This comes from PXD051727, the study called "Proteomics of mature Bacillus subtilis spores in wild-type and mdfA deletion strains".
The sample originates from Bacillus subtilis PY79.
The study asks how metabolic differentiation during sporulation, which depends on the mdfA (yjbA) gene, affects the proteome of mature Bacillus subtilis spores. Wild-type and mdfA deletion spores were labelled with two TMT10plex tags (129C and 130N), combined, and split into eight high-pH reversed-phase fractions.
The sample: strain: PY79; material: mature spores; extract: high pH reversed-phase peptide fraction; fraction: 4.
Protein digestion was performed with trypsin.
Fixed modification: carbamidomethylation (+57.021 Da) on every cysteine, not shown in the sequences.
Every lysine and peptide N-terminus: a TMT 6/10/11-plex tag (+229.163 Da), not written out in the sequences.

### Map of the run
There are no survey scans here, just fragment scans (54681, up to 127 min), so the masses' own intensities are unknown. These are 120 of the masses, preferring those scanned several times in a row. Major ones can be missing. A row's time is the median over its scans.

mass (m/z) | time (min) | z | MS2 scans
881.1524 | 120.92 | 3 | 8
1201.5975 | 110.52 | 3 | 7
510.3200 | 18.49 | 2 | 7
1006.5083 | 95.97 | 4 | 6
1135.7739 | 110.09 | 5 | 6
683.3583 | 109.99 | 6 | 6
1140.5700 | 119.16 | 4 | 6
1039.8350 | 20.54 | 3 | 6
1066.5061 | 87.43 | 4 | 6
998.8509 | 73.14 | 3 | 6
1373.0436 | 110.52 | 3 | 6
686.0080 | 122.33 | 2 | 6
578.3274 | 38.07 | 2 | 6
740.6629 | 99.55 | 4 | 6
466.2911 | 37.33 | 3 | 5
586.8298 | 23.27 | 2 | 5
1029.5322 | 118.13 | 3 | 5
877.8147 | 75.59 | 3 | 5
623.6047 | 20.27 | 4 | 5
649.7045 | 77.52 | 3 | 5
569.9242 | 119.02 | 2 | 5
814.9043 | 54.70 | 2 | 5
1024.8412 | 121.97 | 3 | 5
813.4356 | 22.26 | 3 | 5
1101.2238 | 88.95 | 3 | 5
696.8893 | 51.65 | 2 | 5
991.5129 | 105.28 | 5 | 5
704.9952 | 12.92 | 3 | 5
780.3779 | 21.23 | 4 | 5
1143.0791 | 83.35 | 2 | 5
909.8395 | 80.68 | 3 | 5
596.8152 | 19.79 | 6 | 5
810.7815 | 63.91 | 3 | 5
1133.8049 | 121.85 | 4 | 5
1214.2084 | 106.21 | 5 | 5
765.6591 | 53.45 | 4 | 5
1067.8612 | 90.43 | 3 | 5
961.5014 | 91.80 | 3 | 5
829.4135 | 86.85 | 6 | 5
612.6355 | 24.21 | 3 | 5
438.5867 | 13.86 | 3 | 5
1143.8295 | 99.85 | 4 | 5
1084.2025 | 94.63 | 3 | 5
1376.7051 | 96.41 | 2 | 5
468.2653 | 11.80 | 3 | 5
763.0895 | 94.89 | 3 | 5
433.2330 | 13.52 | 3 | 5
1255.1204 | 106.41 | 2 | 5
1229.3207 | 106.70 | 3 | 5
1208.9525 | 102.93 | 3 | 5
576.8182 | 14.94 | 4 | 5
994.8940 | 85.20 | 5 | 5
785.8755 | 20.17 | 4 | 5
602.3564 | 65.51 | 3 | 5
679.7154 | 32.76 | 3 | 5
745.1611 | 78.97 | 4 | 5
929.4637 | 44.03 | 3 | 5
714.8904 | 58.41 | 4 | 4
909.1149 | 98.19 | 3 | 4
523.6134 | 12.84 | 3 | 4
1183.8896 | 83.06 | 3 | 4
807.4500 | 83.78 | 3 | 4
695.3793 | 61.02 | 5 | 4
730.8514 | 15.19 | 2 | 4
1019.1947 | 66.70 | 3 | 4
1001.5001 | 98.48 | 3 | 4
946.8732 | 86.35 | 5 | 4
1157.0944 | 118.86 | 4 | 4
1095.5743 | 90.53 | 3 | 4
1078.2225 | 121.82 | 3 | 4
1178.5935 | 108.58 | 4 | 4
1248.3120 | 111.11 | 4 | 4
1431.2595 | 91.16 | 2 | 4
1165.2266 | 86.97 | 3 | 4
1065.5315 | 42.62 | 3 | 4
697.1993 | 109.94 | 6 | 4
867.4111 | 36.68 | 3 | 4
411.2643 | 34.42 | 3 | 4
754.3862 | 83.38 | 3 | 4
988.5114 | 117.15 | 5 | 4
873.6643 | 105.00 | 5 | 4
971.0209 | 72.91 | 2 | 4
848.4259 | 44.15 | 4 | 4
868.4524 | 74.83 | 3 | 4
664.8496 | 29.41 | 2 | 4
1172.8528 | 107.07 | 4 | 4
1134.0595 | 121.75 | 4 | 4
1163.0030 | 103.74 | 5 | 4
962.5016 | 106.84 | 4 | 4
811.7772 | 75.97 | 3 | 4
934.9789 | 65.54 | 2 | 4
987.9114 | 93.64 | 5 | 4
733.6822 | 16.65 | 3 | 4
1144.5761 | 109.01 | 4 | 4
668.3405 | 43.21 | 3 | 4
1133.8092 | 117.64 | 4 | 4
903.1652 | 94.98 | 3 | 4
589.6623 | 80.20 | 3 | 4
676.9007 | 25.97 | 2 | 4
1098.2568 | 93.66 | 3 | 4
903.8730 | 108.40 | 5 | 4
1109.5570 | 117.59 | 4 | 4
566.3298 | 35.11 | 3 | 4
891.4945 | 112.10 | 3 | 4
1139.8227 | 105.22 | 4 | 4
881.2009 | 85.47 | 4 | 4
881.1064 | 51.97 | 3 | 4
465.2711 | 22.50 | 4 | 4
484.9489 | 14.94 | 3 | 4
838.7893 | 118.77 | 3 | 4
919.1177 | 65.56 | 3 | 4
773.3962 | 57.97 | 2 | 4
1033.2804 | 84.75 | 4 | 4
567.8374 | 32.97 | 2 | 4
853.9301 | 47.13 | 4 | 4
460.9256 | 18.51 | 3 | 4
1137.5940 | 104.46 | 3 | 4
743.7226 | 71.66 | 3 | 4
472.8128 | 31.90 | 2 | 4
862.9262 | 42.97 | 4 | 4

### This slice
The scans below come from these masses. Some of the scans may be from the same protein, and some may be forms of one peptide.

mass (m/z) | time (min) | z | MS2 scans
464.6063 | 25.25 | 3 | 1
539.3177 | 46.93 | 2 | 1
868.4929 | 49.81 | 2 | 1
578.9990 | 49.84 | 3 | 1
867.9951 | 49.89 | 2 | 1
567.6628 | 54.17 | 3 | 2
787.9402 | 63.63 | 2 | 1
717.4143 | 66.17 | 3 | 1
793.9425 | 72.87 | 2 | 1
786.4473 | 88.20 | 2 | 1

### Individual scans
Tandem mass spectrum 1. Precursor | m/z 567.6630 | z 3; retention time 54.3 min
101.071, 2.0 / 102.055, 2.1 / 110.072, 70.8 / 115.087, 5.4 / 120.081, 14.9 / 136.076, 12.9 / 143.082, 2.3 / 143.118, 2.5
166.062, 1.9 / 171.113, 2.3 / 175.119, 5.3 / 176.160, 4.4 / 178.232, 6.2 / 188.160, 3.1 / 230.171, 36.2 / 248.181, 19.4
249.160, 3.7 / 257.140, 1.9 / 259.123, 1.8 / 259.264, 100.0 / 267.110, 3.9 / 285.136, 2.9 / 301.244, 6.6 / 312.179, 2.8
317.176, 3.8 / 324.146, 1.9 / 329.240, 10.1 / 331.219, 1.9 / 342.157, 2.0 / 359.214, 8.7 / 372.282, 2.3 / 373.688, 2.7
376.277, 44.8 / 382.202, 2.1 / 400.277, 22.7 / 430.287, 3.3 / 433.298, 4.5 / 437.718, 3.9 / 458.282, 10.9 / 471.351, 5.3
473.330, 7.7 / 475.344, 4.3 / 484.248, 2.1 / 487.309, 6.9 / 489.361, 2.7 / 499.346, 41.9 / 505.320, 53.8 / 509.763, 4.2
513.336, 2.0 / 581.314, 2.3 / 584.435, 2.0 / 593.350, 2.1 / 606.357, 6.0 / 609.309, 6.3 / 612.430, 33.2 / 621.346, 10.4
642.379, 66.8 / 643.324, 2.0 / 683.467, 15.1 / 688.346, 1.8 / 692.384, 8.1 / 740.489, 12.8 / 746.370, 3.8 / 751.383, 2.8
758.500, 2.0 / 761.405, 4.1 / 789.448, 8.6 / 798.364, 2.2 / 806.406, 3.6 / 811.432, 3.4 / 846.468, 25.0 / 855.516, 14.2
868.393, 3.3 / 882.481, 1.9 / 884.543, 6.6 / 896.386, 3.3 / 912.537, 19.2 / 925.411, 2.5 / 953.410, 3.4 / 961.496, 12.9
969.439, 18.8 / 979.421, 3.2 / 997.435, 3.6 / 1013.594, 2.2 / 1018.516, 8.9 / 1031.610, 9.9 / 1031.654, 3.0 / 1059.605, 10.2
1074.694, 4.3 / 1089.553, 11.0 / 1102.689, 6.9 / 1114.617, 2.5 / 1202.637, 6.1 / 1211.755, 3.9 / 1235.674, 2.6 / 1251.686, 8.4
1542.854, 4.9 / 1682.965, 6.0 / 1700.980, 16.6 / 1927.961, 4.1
Putative peptide: no confident match

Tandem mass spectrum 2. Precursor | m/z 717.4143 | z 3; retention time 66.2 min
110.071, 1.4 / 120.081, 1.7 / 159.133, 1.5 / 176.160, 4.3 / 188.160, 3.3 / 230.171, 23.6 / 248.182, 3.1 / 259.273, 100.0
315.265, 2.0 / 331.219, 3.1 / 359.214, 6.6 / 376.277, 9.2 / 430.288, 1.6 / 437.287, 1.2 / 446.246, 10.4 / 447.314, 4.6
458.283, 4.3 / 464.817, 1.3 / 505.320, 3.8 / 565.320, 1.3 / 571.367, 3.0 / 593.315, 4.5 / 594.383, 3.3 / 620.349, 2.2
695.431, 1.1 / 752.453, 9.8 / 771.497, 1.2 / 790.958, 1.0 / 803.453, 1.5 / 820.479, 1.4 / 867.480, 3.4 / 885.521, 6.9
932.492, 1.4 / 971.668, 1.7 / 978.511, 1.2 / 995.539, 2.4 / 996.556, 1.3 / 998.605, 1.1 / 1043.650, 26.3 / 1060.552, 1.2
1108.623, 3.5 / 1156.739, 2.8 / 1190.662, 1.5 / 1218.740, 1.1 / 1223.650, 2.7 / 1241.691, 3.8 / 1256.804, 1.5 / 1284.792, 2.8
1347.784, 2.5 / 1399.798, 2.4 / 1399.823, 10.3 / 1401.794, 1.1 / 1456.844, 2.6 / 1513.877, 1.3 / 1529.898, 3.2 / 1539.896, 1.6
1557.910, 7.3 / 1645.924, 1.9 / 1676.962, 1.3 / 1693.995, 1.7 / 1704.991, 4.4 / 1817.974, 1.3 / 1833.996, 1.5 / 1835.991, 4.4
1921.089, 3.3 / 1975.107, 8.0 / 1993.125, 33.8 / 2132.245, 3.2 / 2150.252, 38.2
Putative peptide: TDFPIEQLKDEK (highly likely)
Peak identities: {"230.17": "intact tag", "446.25": "b2", "376.28": "y1", "593.32": "b3", "1704.99": "y10", "505.32": "y2", "331.22": "b1", "1347.78": "y7", "620.35": "y3", "1645.92": "b10", "120.08": "immonium F", "803.45": "b5", "932.49": "b6", "565.32": "a3", "1513.88": "b9-NH3", "1060.55": "b7", "1218.74": "y6"}

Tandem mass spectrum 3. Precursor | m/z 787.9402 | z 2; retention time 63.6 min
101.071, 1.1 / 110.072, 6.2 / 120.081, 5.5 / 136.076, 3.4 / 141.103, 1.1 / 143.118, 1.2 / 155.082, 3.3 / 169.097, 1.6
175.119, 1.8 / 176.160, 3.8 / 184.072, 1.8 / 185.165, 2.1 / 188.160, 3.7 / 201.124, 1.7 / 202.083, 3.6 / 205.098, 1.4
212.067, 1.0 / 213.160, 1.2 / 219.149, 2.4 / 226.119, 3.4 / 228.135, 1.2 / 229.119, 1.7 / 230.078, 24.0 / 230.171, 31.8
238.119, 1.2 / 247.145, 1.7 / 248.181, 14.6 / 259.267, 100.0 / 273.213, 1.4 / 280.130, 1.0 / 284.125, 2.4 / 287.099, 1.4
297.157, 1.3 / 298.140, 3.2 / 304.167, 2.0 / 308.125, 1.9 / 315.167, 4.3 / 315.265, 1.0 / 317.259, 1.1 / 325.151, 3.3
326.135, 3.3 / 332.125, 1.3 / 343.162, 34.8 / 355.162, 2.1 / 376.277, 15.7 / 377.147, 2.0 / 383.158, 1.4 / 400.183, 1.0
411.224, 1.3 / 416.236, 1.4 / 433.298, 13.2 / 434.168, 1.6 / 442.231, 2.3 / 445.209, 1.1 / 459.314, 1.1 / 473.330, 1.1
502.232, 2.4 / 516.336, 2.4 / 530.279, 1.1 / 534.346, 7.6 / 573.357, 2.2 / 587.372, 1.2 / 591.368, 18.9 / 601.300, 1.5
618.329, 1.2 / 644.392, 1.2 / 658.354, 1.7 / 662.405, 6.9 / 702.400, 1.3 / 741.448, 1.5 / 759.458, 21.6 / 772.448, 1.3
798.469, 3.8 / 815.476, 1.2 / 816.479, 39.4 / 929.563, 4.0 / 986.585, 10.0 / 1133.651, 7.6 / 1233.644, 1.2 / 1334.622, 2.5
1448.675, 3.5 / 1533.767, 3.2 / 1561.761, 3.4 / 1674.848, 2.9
Putative peptide: not identified

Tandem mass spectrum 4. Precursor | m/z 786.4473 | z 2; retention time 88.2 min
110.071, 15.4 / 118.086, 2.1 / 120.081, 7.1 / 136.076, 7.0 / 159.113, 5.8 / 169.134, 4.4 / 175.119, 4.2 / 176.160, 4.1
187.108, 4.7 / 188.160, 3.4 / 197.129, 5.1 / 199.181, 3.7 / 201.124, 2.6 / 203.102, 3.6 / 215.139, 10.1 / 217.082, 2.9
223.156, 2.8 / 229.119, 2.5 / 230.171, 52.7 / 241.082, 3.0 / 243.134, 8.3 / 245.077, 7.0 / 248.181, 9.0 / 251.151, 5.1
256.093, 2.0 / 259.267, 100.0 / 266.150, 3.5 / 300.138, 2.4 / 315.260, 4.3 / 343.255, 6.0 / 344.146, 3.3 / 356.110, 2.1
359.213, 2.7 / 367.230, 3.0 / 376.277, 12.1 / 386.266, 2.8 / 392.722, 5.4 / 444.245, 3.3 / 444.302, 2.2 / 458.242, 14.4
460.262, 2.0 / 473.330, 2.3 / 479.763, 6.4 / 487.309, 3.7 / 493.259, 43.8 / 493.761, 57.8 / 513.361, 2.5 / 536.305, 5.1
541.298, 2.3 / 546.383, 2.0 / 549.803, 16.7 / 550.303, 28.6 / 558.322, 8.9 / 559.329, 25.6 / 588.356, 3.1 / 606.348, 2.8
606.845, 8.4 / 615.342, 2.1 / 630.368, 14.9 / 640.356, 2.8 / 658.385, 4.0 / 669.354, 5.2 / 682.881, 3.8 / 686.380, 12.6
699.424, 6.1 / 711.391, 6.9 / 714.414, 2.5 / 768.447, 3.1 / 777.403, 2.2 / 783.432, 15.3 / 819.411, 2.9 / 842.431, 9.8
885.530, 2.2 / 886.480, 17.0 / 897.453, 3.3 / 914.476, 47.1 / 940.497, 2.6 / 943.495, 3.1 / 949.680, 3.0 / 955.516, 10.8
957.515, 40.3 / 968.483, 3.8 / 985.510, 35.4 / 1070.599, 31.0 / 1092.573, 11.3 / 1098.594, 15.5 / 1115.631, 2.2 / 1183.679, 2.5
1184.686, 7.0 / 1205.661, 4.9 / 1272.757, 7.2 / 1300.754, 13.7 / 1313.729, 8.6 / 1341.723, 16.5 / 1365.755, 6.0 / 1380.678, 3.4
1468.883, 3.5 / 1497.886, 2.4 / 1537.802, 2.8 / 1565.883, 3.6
Putative peptide: RGDGAPMAIIELV picked at isotope +1 (almost certain)
Peak identities: {"493.76": "b8++ 13C", "230.17": "intact tag", "914.48": "b7", "493.26": "b8++", "957.52": "a8", "985.51": "b8", "1070.60": "a9", "550.30": "b9++ 13C", "559.33": "b3 13C", "886.48": "a7", "549.80": "b9++", "1098.59": "b9", "783.43": "b6", "686.38": "b5", "558.32": "b3", "606.85": "b10++ 13C", "669.35": "b5-NH3", "658.39": "a5", "968.48": "b8-NH3", "897.45": "b7-NH3", "606.35": "b10++", "300.14": "internal APM", "541.30": "b3-NH3", "118.09": "y1", "615.34": "b4"}

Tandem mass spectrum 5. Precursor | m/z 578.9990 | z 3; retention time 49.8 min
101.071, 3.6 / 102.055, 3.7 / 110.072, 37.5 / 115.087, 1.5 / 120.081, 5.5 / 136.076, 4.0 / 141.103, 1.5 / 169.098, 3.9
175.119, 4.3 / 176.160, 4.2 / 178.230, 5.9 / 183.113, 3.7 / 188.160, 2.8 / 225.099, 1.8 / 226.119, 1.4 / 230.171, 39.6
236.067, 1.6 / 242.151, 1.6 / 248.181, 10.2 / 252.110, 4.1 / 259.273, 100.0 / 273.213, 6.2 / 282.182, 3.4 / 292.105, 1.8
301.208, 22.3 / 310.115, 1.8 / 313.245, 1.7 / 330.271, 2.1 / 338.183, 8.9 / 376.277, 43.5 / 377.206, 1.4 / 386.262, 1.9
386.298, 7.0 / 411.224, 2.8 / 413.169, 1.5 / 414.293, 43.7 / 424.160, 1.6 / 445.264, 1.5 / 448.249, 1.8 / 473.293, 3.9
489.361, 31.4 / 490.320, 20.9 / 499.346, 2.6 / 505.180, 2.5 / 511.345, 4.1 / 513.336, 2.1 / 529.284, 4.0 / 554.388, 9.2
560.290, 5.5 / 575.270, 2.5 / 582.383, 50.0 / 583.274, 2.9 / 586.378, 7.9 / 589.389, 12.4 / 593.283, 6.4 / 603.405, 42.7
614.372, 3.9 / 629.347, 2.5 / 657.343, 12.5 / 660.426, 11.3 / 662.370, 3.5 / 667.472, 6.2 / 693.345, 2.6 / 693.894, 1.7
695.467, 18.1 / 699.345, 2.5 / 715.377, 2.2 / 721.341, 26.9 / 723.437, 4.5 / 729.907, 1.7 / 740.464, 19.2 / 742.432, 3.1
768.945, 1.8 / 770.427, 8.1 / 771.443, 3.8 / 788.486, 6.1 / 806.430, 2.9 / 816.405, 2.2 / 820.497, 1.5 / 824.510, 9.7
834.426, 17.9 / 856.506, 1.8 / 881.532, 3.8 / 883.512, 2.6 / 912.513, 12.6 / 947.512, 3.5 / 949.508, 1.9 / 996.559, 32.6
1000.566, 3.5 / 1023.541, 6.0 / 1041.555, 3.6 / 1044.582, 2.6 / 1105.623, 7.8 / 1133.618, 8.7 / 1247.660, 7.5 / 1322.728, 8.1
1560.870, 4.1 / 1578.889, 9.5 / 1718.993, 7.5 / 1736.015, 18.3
Putative peptide: M[Oxidation]SEQLIQAVNK (almost certain)
Peak identities: {"376.28": "y1", "230.17": "intact tag", "721.34": "b4", "490.32": "y2", "834.43": "b5", "657.34": "b4-CH4SO", "589.39": "y3", "660.43": "y4", "770.43": "b5-CH4SO", "593.28": "b3", "788.49": "y5", "529.28": "b3-CH4SO", "473.29": "y2-NH3", "102.06": "immonium E", "101.07": "immonium Q", "947.51": "b6", "806.43": "a5", "693.35": "a4", "883.51": "b6-CH4SO", "575.27": "b3-H2O", "377.21": "b1"}

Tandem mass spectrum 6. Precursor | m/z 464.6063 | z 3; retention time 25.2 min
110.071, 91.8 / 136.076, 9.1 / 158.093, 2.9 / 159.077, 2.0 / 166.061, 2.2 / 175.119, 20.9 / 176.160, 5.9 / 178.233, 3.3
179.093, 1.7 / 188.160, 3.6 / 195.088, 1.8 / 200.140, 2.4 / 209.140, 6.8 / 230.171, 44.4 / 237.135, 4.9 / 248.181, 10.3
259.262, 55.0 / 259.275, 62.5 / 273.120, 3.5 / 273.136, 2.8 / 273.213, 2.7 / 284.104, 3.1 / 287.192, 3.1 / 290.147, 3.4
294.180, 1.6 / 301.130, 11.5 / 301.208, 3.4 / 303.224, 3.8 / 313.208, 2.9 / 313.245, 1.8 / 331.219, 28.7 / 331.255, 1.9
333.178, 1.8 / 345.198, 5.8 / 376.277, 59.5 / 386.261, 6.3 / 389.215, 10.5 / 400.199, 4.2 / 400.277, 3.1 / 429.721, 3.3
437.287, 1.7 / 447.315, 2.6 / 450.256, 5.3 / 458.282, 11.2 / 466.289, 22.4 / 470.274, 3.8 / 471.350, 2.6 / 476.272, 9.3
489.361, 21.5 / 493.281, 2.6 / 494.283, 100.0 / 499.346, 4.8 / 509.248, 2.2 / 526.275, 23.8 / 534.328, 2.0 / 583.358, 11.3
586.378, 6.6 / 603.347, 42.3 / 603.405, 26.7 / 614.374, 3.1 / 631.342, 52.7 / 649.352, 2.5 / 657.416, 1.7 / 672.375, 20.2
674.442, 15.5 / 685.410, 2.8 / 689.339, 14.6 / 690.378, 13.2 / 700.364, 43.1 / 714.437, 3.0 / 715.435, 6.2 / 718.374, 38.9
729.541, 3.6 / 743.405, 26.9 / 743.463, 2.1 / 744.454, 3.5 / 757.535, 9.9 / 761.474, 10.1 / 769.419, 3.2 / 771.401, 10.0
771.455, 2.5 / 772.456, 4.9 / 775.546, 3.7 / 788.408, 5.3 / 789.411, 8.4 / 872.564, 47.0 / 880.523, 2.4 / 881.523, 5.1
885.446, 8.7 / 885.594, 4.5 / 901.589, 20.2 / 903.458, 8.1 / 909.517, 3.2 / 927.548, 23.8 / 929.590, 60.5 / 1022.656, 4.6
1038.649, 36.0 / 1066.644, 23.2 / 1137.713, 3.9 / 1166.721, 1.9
Putative peptide: TYHSANIK (almost certain)
Peak identities: {"494.28": "b2", "110.07": "immonium H", "376.28": "y1", "631.34": "b3", "230.17": "intact tag", "700.36": "b4-H2O", "603.35": "a3", "718.37": "b4", "331.22": "b1", "603.41": "y3", "466.29": "a2", "489.36": "y2", "674.44": "y4", "690.38": "a4", "301.13": "internal YH", "761.47": "y5", "771.40": "b5-H2O", "476.27": "b2-H2O", "136.08": "immonium Y", "885.45": "b6-H2O", "789.41": "b5", "903.46": "b6", "586.38": "y3-NH3", "303.22": "a1", "744.45": "y5-NH3", "273.12": "internal SAN", "273.14": "internal YH-CO", "471.35": "y2-H2O", "880.52": "y6-H2O", "743.46": "y5-H2O", "159.08": "internal SA", "657.42": "y4-NH3"}

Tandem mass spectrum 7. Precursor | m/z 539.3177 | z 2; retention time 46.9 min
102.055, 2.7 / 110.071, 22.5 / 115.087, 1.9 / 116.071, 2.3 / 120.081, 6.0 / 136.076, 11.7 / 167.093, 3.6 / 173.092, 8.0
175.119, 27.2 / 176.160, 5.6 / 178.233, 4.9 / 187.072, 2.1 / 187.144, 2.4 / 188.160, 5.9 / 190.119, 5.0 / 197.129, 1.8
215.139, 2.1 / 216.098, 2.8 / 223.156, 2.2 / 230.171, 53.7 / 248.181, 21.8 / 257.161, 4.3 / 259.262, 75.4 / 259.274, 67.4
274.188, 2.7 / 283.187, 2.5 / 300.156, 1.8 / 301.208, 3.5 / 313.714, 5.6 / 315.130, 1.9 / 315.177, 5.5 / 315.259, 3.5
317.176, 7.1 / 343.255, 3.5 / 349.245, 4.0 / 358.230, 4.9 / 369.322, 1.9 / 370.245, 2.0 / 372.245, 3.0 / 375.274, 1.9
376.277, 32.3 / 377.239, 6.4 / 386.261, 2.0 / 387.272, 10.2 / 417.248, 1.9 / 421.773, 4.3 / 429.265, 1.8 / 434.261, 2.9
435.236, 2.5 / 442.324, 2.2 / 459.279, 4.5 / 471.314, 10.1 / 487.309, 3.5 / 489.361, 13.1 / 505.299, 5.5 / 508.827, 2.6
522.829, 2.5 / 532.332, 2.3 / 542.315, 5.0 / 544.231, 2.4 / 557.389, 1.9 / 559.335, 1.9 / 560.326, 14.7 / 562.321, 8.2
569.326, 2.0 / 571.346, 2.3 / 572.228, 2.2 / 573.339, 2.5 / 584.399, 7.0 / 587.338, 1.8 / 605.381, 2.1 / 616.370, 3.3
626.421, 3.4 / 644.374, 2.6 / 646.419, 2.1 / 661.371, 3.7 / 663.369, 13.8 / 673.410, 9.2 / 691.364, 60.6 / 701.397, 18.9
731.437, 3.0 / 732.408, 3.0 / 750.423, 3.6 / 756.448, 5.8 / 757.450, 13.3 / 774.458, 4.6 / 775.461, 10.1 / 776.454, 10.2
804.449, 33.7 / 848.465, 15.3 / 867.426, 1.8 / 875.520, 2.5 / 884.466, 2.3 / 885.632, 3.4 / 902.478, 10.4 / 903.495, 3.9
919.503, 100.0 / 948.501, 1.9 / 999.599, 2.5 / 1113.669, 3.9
Putative peptide: FGAGELVR (almost certain)
Peak identities: {"691.36": "b5", "230.17": "intact tag", "804.45": "b6", "175.12": "y1", "701.40": "y7", "663.37": "a5", "387.27": "y3", "776.45": "a6", "562.32": "b4", "377.24": "b1", "120.08": "immonium F", "505.30": "b3", "257.16": "y2-NH3", "349.25": "a1", "434.26": "b2", "274.19": "y2", "102.06": "immonium E", "644.37": "y6", "573.34": "y5", "370.25": "y3-NH3", "315.13": "internal GAGE", "300.16": "internal GEL"}

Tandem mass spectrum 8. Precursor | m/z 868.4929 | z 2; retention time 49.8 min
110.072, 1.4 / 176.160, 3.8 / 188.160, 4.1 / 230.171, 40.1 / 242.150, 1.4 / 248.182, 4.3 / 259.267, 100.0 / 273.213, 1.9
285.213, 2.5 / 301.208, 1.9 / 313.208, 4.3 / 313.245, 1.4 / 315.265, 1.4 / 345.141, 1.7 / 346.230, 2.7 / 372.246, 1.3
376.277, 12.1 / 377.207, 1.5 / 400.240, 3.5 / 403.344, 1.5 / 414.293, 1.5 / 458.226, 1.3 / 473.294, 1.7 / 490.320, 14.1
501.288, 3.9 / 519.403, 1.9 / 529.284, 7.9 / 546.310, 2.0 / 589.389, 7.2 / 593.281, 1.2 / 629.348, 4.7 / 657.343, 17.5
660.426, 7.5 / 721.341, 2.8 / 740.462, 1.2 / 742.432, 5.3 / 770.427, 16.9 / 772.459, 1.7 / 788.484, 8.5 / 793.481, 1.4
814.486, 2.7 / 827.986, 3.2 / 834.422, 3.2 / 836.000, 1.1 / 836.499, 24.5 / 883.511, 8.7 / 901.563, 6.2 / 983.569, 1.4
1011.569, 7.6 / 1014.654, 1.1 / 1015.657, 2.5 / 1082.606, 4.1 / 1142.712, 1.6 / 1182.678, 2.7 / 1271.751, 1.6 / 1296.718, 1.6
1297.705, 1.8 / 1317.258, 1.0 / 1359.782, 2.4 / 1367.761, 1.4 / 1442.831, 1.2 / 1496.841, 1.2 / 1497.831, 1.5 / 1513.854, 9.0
Putative peptide: M[Oxidation]SEQLIQAVNK picked at isotope +1 (almost certain)
Peak identities: {"230.17": "intact tag", "836.50": "precursor-CH4SO++ 13C", "657.34": "b4-CH4SO", "770.43": "b5-CH4SO", "490.32": "y2", "376.28": "y1", "883.51": "b6-CH4SO", "788.48": "y5", "529.28": "b3-CH4SO", "1011.57": "b7-CH4SO", "660.43": "y4", "589.39": "y3", "901.56": "y6", "1082.61": "b8-CH4SO", "400.24": "b2-CH4SO", "834.42": "b5", "721.34": "b4", "1015.66": "y7 13C", "473.29": "y2-NH3", "1271.75": "y9", "1142.71": "y8", "377.21": "b1", "593.28": "b3", "836.00": "precursor-CH4SO++", "1014.65": "y7"}

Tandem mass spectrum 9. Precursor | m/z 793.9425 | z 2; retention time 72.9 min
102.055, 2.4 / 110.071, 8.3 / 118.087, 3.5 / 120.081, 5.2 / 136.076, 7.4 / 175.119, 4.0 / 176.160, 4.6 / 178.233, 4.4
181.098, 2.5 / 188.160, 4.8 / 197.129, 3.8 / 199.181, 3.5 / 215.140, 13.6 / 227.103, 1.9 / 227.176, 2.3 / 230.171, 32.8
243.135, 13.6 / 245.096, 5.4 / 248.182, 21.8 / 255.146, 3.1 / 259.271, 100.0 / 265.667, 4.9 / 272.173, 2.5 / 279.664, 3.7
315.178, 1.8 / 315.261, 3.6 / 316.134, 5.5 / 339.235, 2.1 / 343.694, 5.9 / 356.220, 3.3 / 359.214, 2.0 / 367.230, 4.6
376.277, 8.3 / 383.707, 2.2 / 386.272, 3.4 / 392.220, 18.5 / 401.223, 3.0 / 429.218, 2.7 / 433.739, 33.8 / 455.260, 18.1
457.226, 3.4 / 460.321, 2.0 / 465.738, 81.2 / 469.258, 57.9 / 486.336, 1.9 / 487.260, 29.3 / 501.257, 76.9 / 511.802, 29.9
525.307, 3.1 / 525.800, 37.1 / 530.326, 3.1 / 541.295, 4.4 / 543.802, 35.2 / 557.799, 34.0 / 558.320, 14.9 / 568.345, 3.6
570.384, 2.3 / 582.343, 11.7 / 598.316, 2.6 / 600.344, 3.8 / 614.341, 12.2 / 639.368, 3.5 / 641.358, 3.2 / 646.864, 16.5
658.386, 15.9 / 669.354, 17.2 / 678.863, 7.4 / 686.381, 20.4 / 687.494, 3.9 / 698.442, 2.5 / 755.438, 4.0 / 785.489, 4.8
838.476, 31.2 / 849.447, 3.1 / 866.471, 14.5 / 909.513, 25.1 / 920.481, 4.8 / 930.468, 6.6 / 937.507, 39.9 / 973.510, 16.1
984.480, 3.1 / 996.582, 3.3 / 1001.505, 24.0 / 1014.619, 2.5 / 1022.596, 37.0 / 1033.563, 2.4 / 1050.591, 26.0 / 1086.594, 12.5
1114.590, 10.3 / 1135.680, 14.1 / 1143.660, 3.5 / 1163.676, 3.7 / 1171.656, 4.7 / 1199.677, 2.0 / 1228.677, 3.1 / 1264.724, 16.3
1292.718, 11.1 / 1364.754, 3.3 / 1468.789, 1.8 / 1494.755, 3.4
Putative peptide: RGDGAPM[Oxidation]AIIELV (almost certain)
Peak identities: {"465.74": "b7++", "501.26": "b8++", "937.51": "b8-CH4SO", "557.80": "b9++", "230.17": "intact tag", "1050.59": "b9-CH4SO", "1001.51": "b8", "686.38": "b5", "392.22": "b6++", "669.35": "b5-NH3", "973.51": "a8", "658.39": "a5", "558.32": "b3", "866.47": "b7-CH4SO", "1086.59": "a9", "614.34": "b10++", "1292.72": "b11-CH4SO", "1114.59": "b9", "678.86": "b11++", "930.47": "b7", "316.13": "internal APM[Oxidation]", "541.30": "b3-NH3", "1163.68": "b10-CH4SO", "118.09": "y1", "386.27": "b1", "457.23": "b7-NH3++", "356.22": "internal IIE", "984.48": "b8-NH3", "530.33": "a3", "429.22": "internal PM[Oxidation]AI", "598.32": "b4-NH3", "102.06": "immonium E", "383.71": "b6-NH3++"}

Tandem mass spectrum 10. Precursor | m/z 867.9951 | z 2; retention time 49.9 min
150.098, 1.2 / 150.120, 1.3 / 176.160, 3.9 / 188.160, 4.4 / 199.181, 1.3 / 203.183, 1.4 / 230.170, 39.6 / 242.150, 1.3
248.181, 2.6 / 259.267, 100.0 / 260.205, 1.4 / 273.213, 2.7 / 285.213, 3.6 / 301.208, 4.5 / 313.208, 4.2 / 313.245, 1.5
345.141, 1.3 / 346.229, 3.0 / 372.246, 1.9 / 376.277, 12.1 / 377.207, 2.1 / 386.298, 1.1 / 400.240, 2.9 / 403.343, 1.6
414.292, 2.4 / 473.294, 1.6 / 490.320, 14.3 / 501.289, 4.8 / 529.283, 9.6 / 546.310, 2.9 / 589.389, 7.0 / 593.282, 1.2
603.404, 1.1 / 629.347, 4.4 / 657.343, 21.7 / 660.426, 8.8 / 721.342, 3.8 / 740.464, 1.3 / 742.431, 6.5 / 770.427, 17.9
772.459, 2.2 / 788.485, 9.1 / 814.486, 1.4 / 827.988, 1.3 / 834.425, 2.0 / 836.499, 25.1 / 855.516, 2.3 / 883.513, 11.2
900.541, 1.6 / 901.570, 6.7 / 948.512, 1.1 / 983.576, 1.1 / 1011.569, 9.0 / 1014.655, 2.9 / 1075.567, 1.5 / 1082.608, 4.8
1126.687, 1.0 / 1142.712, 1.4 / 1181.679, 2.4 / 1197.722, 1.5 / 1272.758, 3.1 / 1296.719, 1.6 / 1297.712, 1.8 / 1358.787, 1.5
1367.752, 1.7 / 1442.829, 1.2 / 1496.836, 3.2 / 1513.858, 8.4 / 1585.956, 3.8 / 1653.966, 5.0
The same neutral mass as scan 5, in a different charge state and at about the same time. Recurring here: that scan's b3, b4, b5, y1, y2, y3, y4 and y5.
Putative peptide: M[Oxidation]SEQLIQAVNK (almost certain)
Peak identities: {"230.17": "intact tag", "657.34": "b4-CH4SO", "770.43": "b5-CH4SO", "490.32": "y2", "376.28": "y1", "883.51": "b6-CH4SO", "529.28": "b3-CH4SO", "788.49": "y5", "1011.57": "b7-CH4SO", "660.43": "y4", "589.39": "y3", "901.57": "y6", "1082.61": "b8-CH4SO", "721.34": "b4", "400.24": "b2-CH4SO", "1014.66": "y7", "1181.68": "b9-CH4SO", "377.21": "b1", "834.43": "b5", "473.29": "y2-NH3", "1358.79": "y10", "1075.57": "b7", "1142.71": "y8", "593.28": "b3"}

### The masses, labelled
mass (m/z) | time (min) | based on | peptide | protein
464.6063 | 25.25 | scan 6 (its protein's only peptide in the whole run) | TYHSANIK | acuA (rests on one peptide)
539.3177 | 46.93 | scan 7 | FGAGELVR | ydhE
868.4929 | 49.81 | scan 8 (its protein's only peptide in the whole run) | M[Oxidation]SEQLIQAVNK picked at isotope +1 | dps (rests on one peptide)
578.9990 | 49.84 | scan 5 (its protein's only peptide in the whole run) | M[Oxidation]SEQLIQAVNK | dps (rests on one peptide)
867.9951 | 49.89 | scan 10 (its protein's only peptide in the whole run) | M[Oxidation]SEQLIQAVNK | dps (rests on one peptide)
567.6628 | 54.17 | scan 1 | no label | -
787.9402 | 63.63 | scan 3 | no label | -
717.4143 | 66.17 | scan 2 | TDFPIEQLKDEK | ydhE
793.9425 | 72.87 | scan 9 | RGDGAPM[Oxidation]AIIELV | rplQ
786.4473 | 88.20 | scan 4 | RGDGAPMAIIELV picked at isotope +1 | rplQ

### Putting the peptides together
- Scans 2 and 7: 2 peptides of Uncharacterized UDP-glucosyltransferase YdhE (ydhE, O05496). These scans cover residues 106-113 and 215-226 of its 395 residues.